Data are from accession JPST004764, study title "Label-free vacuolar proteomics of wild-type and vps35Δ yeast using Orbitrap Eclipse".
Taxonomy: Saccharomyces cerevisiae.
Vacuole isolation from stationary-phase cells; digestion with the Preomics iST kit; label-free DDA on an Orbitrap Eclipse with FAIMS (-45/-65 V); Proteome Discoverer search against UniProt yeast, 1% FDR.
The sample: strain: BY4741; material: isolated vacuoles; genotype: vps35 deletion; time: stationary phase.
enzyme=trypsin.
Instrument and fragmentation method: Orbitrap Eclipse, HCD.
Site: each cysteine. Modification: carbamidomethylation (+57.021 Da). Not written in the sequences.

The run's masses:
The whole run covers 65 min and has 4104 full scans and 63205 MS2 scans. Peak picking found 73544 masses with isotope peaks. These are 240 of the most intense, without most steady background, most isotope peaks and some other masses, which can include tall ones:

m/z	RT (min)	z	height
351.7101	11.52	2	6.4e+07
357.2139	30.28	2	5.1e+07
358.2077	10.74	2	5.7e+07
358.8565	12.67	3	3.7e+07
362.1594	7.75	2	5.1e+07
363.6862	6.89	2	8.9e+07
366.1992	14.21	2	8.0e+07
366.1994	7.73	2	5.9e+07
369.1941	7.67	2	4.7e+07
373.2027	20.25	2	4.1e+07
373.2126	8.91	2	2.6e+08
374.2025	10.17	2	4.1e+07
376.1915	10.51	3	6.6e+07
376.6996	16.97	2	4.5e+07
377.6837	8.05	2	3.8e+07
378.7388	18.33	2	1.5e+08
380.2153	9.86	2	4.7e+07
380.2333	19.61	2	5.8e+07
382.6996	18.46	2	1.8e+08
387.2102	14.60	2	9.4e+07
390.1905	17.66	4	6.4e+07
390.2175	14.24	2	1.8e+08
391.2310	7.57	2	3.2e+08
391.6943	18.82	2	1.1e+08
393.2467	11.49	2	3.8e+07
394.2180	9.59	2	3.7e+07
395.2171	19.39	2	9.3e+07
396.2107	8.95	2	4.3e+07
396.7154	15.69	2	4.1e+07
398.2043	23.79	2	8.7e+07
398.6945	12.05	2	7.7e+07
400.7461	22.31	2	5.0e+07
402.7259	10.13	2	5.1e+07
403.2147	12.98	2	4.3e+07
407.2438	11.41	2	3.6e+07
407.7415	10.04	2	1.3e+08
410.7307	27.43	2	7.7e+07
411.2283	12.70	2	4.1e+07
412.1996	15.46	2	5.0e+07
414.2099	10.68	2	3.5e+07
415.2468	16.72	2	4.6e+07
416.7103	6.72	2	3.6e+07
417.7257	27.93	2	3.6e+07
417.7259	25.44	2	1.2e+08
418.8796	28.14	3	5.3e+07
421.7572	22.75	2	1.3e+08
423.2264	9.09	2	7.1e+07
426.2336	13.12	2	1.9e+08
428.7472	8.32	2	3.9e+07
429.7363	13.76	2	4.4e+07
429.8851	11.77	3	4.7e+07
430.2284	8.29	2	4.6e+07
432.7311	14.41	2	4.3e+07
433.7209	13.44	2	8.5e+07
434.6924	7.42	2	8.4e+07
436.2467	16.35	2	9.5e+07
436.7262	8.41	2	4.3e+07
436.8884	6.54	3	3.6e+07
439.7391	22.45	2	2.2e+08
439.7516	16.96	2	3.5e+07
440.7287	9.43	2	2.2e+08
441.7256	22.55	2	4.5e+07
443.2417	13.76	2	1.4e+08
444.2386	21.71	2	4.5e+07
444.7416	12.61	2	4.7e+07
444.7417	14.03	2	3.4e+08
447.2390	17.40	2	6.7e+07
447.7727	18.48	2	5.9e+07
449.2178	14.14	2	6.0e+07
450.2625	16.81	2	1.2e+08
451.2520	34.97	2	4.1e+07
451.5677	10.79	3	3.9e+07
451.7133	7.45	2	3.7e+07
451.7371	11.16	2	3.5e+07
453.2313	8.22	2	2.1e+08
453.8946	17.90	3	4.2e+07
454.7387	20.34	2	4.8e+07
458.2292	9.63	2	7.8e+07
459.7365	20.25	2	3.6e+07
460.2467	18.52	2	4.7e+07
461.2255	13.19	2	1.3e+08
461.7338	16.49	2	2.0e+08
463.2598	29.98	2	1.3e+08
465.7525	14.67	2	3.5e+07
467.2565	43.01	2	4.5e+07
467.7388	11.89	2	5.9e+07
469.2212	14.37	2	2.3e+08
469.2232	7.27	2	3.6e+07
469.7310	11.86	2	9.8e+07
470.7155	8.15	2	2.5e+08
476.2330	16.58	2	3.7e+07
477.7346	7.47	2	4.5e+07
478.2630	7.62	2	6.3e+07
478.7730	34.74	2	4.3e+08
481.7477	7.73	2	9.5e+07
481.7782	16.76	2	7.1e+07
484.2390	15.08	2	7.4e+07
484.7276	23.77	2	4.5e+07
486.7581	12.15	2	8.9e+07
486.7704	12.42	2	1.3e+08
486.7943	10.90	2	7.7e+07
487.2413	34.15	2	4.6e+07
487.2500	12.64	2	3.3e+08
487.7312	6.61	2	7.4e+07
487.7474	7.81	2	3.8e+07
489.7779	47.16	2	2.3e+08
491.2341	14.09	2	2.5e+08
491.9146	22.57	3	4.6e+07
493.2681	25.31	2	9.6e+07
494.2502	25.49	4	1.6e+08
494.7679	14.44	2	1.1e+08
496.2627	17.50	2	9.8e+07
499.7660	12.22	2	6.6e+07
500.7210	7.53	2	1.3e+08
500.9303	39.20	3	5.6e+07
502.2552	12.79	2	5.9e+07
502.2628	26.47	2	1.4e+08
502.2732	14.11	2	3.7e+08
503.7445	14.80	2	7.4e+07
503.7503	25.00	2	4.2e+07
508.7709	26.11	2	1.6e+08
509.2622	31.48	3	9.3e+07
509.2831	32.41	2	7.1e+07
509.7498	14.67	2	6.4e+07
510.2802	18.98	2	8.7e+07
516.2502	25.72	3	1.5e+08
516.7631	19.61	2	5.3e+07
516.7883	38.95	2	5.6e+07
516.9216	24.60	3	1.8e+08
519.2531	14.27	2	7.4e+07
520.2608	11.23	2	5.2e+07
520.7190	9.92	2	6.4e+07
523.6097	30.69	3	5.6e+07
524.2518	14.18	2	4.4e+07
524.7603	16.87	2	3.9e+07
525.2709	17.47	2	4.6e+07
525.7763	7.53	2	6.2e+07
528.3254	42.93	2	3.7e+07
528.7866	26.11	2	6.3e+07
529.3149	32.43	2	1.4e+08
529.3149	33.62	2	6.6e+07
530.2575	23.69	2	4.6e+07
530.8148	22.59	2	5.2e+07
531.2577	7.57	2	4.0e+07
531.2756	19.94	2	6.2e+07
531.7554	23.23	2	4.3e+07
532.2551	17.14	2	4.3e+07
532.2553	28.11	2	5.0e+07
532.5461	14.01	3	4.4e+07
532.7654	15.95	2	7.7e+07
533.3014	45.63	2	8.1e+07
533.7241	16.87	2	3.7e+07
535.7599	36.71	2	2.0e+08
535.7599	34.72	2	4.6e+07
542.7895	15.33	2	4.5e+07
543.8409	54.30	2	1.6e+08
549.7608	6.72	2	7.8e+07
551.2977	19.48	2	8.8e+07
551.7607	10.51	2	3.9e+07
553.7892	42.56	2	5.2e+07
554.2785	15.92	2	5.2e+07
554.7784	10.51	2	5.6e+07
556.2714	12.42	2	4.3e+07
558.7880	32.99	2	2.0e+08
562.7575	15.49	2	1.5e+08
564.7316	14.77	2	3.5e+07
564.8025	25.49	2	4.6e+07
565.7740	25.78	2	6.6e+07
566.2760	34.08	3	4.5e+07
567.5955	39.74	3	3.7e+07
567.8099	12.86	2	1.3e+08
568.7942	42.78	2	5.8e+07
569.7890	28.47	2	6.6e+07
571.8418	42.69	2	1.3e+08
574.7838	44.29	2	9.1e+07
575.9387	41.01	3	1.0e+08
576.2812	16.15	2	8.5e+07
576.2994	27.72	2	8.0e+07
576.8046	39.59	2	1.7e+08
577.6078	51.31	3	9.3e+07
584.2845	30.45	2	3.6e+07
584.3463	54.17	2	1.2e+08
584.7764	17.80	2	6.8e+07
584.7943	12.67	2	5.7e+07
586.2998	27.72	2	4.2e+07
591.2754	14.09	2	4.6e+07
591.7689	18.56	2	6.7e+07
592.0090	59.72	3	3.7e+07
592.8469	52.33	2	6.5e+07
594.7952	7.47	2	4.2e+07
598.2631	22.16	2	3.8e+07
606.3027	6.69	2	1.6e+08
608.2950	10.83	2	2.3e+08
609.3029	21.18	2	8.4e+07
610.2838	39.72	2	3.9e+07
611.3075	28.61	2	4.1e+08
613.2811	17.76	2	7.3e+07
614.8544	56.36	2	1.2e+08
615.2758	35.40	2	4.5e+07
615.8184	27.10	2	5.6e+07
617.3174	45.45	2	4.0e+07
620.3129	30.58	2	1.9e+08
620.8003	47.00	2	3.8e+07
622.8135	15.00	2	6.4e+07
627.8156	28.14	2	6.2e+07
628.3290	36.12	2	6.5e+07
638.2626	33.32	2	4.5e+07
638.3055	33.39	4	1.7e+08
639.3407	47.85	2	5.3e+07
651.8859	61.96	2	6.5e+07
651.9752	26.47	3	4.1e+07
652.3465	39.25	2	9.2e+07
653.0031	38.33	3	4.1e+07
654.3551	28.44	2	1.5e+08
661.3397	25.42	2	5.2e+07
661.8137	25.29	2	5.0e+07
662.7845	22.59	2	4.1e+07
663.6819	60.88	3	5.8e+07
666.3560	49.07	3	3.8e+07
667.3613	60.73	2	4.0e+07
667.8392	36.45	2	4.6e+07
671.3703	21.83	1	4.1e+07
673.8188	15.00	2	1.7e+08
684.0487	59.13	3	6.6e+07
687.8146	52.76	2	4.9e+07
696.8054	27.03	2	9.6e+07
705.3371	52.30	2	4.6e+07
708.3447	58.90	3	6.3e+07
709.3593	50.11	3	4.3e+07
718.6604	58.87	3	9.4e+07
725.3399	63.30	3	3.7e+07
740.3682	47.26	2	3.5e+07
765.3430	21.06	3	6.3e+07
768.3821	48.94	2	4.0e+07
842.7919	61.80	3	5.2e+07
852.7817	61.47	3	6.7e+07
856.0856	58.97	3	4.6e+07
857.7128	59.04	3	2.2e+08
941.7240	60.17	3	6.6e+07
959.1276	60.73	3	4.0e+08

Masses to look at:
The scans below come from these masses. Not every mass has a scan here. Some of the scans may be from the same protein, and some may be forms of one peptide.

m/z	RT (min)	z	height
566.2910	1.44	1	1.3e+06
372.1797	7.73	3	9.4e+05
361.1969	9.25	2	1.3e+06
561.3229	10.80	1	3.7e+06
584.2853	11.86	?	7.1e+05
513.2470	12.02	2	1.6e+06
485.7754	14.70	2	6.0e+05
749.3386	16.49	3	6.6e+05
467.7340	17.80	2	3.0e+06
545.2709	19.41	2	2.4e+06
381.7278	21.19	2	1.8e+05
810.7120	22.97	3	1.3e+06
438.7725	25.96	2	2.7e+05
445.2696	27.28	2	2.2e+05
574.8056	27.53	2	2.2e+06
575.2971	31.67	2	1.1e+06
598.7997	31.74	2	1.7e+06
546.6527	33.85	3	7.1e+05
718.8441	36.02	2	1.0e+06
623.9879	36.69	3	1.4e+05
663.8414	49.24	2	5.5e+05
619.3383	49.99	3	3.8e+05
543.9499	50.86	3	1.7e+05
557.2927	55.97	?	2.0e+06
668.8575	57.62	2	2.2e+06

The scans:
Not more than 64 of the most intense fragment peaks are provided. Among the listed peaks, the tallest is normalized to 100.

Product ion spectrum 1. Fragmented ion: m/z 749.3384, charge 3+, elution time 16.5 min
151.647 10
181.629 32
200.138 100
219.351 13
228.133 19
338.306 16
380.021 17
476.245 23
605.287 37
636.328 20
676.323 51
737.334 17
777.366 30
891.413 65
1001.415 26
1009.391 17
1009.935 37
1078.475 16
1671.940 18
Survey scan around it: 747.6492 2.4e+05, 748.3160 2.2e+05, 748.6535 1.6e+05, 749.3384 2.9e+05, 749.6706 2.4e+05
Ions assigned: y4 476.245, y5 +E 605.287, y6 +A 676.323, y7 +T 777.366, y8 +N 891.413, y17++ 1009.935, b2 +NI 228.133, b9 1078.475, y17-NH3++ 1001.415, a2 200.138
Putative peptide: NIEQNHLDNNYNTAETNNK 90%

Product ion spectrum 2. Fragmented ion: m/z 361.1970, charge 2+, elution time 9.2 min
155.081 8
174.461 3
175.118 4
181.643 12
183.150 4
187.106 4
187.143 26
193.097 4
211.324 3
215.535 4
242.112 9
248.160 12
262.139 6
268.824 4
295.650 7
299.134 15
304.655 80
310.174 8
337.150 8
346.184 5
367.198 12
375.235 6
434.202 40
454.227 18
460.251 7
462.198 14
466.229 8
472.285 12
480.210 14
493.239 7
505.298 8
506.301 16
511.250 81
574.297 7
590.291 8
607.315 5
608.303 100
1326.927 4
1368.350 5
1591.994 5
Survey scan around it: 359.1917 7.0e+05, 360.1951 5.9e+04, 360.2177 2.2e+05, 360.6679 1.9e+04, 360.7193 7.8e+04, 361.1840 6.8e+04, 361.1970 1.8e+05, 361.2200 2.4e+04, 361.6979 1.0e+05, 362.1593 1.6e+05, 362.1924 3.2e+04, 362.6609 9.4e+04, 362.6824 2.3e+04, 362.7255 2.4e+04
Ions assigned: y2 +YK 310.174, y3 +G 367.198, y4 +S 454.227, y5 +G 511.250, y6 +P 608.303, y6++ 304.655, y5-H2O 493.239, y6-H2O 590.291, y6-H2O++ 295.650, a2 183.150, internal-PG 155.081, internal-PGS 242.112, internal-PGSG 299.134, internal-PGSGY 462.198
Putative peptide: IPGSGYK 99%

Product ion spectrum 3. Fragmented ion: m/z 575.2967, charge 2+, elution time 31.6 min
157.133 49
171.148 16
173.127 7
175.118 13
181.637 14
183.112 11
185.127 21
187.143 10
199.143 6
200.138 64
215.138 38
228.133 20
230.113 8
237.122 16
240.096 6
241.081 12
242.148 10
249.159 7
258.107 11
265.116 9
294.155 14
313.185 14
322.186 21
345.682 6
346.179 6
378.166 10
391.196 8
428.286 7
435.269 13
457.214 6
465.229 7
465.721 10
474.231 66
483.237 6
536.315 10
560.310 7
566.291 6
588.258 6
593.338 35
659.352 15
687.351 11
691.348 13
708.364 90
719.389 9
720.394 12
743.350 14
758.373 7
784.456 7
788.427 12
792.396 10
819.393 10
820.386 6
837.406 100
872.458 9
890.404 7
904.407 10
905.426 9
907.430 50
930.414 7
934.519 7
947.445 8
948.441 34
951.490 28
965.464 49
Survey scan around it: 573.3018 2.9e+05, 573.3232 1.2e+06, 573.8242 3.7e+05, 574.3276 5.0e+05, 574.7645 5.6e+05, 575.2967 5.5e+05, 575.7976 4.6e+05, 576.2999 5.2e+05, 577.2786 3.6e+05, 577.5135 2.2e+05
Ions assigned: y1 +R 175.118, y2 +F 322.186, y3 +I 435.269, y4 +T 536.315, y5 +G 593.338, y6 +N[+0.9840] 708.364, y7 +E 837.406, y8 +Q 965.464, y8++ 483.237, b2 +AL 185.127, b3 +Q 313.185, y6-H2O++ 345.682, y7-H2O 819.393, y7-NH3 820.386, y8-H2O 947.445, y8-NH3 948.441, y8-H2O++ 474.231, a2 157.133, parent-H2O++ 566.291, internal-TI-CO 187.143, internal-TI 215.138, internal-QE-CO 230.113, internal-QE-H2O 240.096, internal-LQ 242.148, internal-QE 258.107
Putative peptide: ALQEN[+0.9840]GTIFR 99%

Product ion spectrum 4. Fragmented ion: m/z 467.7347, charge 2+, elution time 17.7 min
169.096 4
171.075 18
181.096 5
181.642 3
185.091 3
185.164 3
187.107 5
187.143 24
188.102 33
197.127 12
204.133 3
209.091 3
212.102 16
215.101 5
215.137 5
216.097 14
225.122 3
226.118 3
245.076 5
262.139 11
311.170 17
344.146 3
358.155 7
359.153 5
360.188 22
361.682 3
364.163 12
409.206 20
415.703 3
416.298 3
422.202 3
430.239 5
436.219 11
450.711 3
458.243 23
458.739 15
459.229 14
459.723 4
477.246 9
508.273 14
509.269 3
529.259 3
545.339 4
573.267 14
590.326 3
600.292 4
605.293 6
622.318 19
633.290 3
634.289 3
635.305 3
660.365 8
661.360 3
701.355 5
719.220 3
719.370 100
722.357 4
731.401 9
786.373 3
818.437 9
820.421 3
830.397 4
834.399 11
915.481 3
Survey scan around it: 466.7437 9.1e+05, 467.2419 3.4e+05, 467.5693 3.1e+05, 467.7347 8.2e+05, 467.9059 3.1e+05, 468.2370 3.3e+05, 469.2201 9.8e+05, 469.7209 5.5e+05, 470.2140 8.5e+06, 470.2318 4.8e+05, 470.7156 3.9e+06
Ions assigned: y2 +DK 262.139, y3 +F 409.206, y4 +V 508.273, y5 +N 622.318, y6 +P 719.370, y6++ 360.188, y7 +T 820.421, b2 +NT 216.097, y5-NH3 605.293, y6-H2O 701.355, a2 188.102, internal-PN 212.102, internal-PNV 311.170, internal-PNVFD 573.267
Putative peptide: NTPNVFDK 99%

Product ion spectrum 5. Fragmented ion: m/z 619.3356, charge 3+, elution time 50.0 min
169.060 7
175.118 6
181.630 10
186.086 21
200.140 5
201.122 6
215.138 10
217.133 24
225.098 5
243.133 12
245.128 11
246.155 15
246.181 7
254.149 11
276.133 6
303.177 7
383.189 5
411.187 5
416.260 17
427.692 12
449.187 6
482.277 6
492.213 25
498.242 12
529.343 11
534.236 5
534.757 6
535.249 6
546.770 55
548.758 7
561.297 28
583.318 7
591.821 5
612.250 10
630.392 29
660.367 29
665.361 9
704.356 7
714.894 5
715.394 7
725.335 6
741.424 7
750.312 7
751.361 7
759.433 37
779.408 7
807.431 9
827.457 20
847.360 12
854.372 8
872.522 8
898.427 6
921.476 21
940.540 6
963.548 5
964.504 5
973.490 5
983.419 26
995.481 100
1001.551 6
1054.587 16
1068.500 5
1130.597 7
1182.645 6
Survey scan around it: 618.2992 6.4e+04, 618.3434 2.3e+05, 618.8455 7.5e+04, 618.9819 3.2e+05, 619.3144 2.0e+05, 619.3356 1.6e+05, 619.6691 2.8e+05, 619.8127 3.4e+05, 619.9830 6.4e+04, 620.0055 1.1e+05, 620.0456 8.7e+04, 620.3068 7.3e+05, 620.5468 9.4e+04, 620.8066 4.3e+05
Ions assigned: y7 827.457, y8 +L 940.540, y9 +N 1054.587, y10 +Q 1182.645, y10++ 591.821, y11++ +F 665.361, y12++ +V 714.894, y13++ +E 779.408, b2 +AN 186.086, y10-NH3++ 583.318, b2-NH3 169.060, b4-NH3 411.187, b8-H2O 898.427, y12++ 13C 715.394
Putative peptide: ANIEVFQNLSELHTLK 90%

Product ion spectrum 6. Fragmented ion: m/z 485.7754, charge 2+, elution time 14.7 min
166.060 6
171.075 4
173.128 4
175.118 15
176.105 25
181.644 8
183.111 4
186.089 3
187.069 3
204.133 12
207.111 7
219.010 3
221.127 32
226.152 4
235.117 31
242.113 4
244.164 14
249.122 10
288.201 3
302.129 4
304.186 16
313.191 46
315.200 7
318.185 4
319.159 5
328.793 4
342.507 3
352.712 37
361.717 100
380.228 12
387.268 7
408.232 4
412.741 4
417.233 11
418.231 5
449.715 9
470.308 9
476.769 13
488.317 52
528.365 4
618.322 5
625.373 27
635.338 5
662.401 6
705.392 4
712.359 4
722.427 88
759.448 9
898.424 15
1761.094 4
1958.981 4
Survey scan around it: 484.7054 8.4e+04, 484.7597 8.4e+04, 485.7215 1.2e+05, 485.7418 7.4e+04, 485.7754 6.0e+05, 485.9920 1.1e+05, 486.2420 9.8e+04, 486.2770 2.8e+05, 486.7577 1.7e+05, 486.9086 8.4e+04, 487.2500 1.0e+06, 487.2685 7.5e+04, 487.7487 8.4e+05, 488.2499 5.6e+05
Ions assigned: y1 +R 175.118, y2 +I 288.201, y3 +V 387.268, y4 +T 488.317, y5 +H 625.373, y5++ 313.191, y6 +P 722.427, y6++ 361.717, b2 +FT 249.122, y4-H2O 470.308, y5-H2O++ 304.186, y6-H2O++ 352.712, a2 221.127, parent-H2O++ 476.769, internal-PH 235.117
Putative peptide: FTPHTVIR 99%

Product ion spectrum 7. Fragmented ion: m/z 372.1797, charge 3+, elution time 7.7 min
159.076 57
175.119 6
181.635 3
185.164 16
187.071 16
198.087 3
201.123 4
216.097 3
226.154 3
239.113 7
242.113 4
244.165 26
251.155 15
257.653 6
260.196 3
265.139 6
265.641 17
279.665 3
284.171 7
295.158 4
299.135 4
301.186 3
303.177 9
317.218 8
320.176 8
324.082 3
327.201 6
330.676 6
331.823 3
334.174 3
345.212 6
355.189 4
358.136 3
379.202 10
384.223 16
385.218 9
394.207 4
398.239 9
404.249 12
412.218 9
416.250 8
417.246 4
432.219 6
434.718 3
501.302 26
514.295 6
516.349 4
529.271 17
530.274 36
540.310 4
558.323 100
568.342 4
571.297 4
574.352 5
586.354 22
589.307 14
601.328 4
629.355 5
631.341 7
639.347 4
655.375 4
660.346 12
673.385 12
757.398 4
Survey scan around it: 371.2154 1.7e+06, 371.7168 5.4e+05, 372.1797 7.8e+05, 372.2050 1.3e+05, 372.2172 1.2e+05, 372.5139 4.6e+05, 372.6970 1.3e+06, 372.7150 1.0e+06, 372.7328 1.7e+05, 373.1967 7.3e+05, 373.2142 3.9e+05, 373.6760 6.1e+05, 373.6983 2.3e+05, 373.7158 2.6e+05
Ions assigned: y2 +HK 284.171, y3 +T 385.218, y5 +GF 589.307, y5++ 295.158, y6 +A 660.346, y6++ 330.676, y7 +P 757.398, y7++ 379.202, b3 +NNE 358.136, y5-H2O 571.297, y8-H2O++ 434.718
Putative peptide: NNEPAGFTHK 90%
Probably co-isolated: ASGIATPK (2+, m/z 372.71): b2 159.076, b3 216.097, y2 244.165, y3 345.212, y4 416.250, y6 586.354, y7 673.385

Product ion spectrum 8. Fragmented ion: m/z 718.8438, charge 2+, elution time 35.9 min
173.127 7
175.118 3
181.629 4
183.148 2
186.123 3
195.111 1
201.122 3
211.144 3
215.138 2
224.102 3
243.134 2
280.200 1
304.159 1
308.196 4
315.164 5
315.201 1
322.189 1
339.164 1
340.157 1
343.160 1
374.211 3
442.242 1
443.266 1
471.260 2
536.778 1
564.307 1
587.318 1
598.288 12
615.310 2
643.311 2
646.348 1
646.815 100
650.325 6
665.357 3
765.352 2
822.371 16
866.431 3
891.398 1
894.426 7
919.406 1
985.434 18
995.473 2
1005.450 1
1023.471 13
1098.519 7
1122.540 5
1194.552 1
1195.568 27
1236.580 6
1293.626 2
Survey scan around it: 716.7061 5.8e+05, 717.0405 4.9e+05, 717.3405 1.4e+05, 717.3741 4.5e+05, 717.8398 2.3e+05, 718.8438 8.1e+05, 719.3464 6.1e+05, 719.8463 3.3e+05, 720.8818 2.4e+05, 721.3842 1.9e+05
Ions assigned: y1 +R 175.118, y3 +AQ 374.211, y5 +FE 650.325, y6 +D 765.352, y7 +G 822.371, y8 +Y 985.434, y9 +L 1098.519, y10 +P 1195.568, y10++ 598.288, y11++ +P 646.815, b4 339.164, b6 +LY 615.310, b3-H2O 224.102, a6 587.318, internal-PL-CO 183.148, internal-PP 195.111, internal-PL 211.144, internal-PPL 308.196, internal-PPLY 471.260
Putative peptide: GSPPLYGDFEAQR 99%

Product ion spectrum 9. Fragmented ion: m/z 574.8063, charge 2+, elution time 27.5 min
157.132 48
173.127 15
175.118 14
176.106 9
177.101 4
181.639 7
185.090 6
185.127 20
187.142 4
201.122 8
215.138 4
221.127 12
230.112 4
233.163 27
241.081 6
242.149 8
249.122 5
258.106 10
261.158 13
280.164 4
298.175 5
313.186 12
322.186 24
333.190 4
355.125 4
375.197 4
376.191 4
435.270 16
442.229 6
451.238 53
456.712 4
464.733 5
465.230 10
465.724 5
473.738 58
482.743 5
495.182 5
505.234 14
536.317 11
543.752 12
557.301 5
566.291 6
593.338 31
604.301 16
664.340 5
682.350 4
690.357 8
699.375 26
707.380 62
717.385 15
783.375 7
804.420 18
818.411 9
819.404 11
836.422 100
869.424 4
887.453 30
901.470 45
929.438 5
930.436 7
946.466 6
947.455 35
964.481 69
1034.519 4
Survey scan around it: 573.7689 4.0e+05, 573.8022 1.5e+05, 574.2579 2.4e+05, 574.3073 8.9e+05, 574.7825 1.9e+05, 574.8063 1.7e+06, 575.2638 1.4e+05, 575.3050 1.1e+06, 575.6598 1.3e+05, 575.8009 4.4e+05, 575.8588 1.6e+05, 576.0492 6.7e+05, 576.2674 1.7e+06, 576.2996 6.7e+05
Against scan 3, the neutral mass is about 0.98 Da lighter. The peaks in common include scan 3's b2, b3, y1, y2, y3, y4 and y5. Shifted by that mass, divided by the ion's charge: scan 3's y6 to 707.380, y7 to 836.422, y8 to 964.481, y8++ to 482.743.
Ions assigned: y1 +R 175.118, y2 +F 322.186, y3 +I 435.270, y4 +T 536.317, y5 +G 593.338, y6 +N 707.380, y7 +E 836.422, y8 +Q 964.481, y8++ 482.743, b2 +AL 185.127, b3 +Q 313.186, b4 +E 442.229, y6-NH3 690.357, y7-H2O 818.411, y8-H2O 946.466, y8-NH3 947.455, y8-H2O++ 473.738, a2 157.132, parent-NH3++ 566.291, internal-TI-CO 187.142, internal-TI 215.138, internal-QE-CO 230.112, internal-LQ 242.149, internal-QE 258.106
Putative peptide: ALQENGTIFR 99%
Probably co-isolated: LFSTPNINNK (2+, m/z 574.31): b2 261.158, y3 375.197, y6 699.375, b8 887.453, y9 1034.519

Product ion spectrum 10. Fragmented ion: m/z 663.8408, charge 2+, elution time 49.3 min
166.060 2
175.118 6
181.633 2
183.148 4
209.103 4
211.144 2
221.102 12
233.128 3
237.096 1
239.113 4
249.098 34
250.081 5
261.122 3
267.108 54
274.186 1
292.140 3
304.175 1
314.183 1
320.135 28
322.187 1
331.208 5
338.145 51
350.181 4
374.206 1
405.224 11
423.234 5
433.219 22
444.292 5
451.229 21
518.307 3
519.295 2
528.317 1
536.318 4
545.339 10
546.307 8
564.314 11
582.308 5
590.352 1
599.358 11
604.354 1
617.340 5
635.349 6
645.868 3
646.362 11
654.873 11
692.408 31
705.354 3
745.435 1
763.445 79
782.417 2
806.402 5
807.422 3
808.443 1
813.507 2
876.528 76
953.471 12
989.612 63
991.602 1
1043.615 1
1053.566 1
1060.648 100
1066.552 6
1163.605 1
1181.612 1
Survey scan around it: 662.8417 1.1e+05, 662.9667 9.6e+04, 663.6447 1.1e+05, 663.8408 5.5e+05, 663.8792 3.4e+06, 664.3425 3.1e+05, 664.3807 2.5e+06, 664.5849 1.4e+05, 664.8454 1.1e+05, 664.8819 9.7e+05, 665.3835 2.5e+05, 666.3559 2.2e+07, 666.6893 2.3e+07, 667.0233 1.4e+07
Ions assigned: y4 519.295, y6 +GE 705.354, y7 +T 806.402, y8 +F 953.471, y9 +I 1066.552, y10 +P 1163.605, y10++ 582.308, b2 +YP 261.122, b3 +I 374.206, a2 233.128
Putative peptide: YPIFTGESWVK 90%

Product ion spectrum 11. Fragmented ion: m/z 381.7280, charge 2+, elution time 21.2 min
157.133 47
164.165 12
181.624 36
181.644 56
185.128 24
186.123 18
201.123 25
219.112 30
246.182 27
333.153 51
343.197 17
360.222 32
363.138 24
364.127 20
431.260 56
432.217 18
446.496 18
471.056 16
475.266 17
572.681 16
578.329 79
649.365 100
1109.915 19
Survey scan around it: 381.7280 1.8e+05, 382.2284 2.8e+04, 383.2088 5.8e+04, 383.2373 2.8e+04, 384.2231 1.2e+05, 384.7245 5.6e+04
Ions assigned: y2 +VK 246.182, y3 +N 360.222, y4 +A 431.260, y5 +F 578.329, y6 +A 649.365, b2 +IA 185.128, y3-NH3 343.197, a2 157.133, internal-AF 219.112, internal-FAN 333.153
Putative peptide: IAFANVK 99%

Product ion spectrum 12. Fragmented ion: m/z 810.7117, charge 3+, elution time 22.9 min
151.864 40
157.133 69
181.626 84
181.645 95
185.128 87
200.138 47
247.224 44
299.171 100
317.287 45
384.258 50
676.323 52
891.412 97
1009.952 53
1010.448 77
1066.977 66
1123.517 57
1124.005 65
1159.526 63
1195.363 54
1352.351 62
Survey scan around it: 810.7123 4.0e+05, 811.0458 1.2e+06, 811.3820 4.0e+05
Relative to scan 1, this peptide measures about 184.12 Da heavier. Recurring here: scan 1's y6, y8 and y17++.
Ions assigned: y6 676.323, y8 +NT 891.412, y17++ 1009.952, y19++ +NI 1123.517, b2 +IA 185.128, b3 +N 299.171, a2 157.133, y17++ 13C 1010.448
Putative peptide: IANIEQNHLDNNYNTAETNNK 90%

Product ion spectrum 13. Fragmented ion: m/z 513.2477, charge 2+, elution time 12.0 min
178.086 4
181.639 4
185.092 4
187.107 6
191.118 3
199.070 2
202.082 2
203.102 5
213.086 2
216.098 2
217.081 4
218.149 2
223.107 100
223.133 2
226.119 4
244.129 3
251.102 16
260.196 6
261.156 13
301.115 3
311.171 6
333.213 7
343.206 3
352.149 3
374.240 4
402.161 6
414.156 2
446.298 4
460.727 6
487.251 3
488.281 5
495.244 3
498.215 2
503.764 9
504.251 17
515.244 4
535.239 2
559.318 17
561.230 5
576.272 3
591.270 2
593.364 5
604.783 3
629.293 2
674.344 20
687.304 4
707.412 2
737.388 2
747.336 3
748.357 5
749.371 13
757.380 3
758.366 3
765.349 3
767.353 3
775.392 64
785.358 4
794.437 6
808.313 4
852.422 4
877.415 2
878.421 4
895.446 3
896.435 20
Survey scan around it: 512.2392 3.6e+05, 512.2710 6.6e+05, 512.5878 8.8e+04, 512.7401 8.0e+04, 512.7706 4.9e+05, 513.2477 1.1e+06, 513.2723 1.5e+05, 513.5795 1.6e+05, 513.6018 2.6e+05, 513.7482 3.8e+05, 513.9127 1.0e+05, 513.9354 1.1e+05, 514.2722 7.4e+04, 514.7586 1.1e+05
Ions assigned: y2 +NK 261.156, y3 +I 374.240, y4 +N 488.281, y5 +A 559.318, y6 +D 674.344, y7 +T 775.392, b2 +SY 251.102, b3 +T 352.149, y2-NH3 244.129, y7-H2O 757.380, y7-NH3 758.366, y8-H2O++ 460.727, a2 223.107, internal-TD-H2O 199.070, internal-TD 217.081, internal-DAN 301.115, internal-TDAN 402.161
Putative peptide: SYTDANINK 99%

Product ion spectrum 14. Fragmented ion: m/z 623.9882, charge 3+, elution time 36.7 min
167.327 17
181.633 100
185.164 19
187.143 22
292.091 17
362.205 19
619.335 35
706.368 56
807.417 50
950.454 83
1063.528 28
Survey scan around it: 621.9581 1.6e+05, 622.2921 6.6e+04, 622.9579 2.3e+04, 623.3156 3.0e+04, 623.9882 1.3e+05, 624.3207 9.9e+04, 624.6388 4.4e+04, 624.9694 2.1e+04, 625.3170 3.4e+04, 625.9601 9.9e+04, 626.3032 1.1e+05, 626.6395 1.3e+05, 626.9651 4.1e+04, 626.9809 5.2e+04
Ions assigned: y3 +TNK 362.205, y6 +GSI 619.335, y7 +S 706.368, y8 +T 807.417, b9 950.454, b10 +I 1063.528, a2 185.164
Putative peptide: VLDDHLGAEITSGSITNK 90%

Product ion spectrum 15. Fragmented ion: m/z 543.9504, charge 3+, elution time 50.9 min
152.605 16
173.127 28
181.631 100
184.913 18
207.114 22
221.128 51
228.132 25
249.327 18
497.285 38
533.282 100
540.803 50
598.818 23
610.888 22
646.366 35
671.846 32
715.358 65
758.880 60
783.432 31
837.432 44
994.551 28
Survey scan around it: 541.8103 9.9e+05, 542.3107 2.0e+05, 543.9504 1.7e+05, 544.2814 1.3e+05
Ions assigned: y4 533.282, y5 +L 646.366, y6 +H 783.432, y8++ +PL 497.285, y9++ +S 540.803, y11++ +FD 671.846, y12++ +S 715.358, y13++ +S 758.880, a2 173.127
Putative peptide: LSSFDSPLHLPNFR 99%

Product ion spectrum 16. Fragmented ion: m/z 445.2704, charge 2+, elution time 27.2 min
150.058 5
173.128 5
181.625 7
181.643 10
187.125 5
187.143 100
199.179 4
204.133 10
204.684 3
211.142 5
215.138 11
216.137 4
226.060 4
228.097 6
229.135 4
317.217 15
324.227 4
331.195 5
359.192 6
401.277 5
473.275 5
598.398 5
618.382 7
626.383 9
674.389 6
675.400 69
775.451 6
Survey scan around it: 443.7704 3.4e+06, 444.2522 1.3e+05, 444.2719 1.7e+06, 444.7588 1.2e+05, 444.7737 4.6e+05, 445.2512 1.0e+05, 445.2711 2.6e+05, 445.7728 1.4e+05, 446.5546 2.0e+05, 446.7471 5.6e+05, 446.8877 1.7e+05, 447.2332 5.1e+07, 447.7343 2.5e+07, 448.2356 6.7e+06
Ions assigned: y2 +GK 204.133, y3 +L 317.217, y6 +STI 618.382, y7 +G 675.400, b2 +TL 215.138, b4 +GS 359.192, a2 187.143, a4 331.195
Putative peptide: TLGSTILGK 99%

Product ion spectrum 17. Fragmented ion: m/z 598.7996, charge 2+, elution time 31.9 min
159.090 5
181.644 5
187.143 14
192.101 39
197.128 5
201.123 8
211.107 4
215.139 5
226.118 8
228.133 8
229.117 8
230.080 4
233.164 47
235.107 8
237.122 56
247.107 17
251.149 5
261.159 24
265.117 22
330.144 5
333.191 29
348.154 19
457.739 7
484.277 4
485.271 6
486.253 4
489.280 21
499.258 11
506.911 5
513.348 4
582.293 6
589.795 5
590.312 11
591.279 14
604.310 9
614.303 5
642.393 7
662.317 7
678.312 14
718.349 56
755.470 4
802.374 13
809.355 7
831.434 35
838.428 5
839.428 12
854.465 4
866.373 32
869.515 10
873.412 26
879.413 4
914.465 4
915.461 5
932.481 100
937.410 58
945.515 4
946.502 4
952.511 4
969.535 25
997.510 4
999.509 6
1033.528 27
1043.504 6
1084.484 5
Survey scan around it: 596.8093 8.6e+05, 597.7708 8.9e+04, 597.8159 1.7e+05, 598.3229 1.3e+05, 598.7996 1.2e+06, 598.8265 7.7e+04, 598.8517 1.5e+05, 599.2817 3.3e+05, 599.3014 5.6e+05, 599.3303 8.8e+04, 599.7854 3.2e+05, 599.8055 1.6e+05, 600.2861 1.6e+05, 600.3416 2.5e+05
Ions assigned: y2 +WK 333.191, y4 +GV 489.280, y5 +D 604.310, y6 +N 718.349, y7 +I 831.434, y8 +T 932.481, y9 +T 1033.528, b2 +YT 265.117, y8-H2O 914.465, y8-NH3 915.461, y8-H2O++ 457.739, b2-H2O 247.107, b3-H2O 348.154, a2 237.122, parent-H2O++ 589.795, internal-TI-CO 187.143, internal-TI-H2O 197.128, internal-TI 215.139, internal-IN 228.133, imm(W) 159.090
Putative peptide: YTTINDGVWK 99%

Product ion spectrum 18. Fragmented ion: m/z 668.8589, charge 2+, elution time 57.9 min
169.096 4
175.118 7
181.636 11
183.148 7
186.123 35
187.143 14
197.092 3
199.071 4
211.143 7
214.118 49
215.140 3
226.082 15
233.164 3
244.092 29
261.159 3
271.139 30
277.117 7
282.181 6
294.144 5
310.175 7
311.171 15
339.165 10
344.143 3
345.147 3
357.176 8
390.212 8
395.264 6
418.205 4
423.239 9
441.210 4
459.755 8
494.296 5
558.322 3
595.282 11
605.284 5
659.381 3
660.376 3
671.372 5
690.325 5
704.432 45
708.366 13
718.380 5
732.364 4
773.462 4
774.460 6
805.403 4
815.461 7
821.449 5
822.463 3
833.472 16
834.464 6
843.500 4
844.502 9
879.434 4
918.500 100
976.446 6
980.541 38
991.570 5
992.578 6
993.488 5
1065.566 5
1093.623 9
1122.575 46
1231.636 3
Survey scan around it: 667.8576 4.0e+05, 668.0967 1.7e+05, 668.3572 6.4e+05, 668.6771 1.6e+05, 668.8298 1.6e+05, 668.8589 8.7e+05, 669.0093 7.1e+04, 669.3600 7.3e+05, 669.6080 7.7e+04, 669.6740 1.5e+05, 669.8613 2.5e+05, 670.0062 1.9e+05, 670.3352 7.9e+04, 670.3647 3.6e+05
Ions assigned: y2 +YK 310.175, y4 +AL 494.296, y6 +PL 704.432, y7 +E 833.472, y8 +F 980.541, y9 +I 1093.623, b2 +EN 244.092, b3 +I 357.176, y7-H2O 815.461, b2-H2O 226.082, b3-H2O 339.165, internal-PLA 282.181, internal-PLAL 395.264
Putative peptide: ENIFEPLALYK 99%

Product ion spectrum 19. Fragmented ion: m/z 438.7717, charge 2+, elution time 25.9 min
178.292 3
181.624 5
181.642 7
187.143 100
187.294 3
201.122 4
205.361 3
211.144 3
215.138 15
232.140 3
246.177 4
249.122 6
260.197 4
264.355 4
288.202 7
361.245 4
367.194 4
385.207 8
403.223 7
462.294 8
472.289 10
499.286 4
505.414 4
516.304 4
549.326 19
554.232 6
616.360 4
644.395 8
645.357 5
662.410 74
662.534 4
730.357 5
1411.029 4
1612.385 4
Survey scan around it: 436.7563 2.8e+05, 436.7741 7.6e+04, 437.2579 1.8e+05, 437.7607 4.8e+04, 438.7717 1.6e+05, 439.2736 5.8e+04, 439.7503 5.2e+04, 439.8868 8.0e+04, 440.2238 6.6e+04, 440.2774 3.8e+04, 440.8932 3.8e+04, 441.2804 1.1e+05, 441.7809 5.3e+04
Ions assigned: y2 +LK 260.197, y3 +T 361.245, y4 +T 462.294, y5 +S 549.326, y6 +L 662.410, b2 +TI 215.138, b5 +LST 516.304, y6-H2O 644.395, a2 187.143, internal-LS 201.122, internal-LSTT 403.223
Putative peptide: TILSTTLK 99%

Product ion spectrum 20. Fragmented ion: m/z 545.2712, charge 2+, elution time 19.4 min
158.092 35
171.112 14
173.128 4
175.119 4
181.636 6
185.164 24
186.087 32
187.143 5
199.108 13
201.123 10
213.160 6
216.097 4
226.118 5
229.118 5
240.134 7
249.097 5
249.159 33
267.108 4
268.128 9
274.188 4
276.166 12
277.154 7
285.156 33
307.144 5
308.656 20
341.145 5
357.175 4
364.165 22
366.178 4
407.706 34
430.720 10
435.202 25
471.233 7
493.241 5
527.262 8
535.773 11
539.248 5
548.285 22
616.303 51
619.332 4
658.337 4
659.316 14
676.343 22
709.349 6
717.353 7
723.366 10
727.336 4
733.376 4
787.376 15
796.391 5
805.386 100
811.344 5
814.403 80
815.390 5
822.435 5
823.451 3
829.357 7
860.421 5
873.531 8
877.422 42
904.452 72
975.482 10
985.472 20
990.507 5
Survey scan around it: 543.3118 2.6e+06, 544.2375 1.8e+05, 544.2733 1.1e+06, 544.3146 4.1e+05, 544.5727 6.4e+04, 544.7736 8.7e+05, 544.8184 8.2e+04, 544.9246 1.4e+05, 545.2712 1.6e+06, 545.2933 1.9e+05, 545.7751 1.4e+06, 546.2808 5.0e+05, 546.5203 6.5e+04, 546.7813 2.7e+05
Ions assigned: y2 +CK 307.144, y3 +G 364.165, y4 +A 435.202, y5 +L 548.285, y6 +Q 676.343, y7 +E 805.386, y8 +V 904.452, y9 +A 975.482, b2 +NA 186.087, b3 +V 285.156, y6-NH3 659.316, y7-H2O 787.376, b3-NH3 268.128, b7-NH3 709.349, a2 158.092, internal-AV 171.112, internal-VE-CO 201.123, internal-VE 229.118, internal-VEQ 357.175
Putative peptide: NAVEQLAGCK 99%

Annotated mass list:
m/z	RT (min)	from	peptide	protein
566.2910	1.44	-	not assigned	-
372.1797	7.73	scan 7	NNEPAGFTHK	ASM4
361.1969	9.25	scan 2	IPGSGYK	LPL1
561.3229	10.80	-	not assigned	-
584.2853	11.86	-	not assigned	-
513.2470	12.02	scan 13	SYTDANINK	CYC7
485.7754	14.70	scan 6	FTPHTVIR	ASM4
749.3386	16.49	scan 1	NIEQNHLDNNYNTAETNNK	ASM4
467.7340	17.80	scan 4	NTPNVFDK	ASM4
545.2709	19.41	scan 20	NAVEQLAGCK	ASM4
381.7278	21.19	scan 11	IAFANVK	LPL1
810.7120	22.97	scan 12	IANIEQNHLDNNYNTAETNNK	ASM4
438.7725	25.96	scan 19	TILSTTLK	LPL1
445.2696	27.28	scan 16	TLGSTILGK	LPL1
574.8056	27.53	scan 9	ALQENGTIFR	ASM4
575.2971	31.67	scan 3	ALQEN[+0.9840]GTIFR	ASM4
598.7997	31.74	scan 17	YTTINDGVWK	LPL1
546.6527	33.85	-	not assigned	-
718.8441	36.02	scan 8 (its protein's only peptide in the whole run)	GSPPLYGDFEAQR	ALG6 (rests on one peptide)
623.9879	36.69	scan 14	VLDDHLGAEITSGSITNK	SLH1
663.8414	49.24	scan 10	YPIFTGESWVK	ASM4
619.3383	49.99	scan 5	ANIEVFQNLSELHTLK	ORC5
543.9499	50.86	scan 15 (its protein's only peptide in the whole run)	LSSFDSPLHLPNFR	YBR225W (rests on one peptide)
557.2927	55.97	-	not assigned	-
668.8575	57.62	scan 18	ENIFEPLALYK	ORC5

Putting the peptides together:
- Scans 1, 3, 4, 6, 7, 9, 10, 12 and 20: 8 peptides of Nucleoporin ASM4 (ASM4, Q05166). These scans cover residues 114-121, 224-231, 237-257, 347-357, 369-378, 390-399 and 508-517 of its 528 residues.
- Scans 2, 11, 16, 17 and 19: 5 peptides of Lipid droplet phospholipase 1 (LPL1, Q08448). These scans cover residues 26-33, 149-157, 191-197, 230-236 and 368-377 of its 450 residues.
- Scans 5 and 18: 2 peptides of Origin recognition complex subunit 5 (ORC5, P50874). These scans cover residues 276-286 and 416-431 of its 479 residues.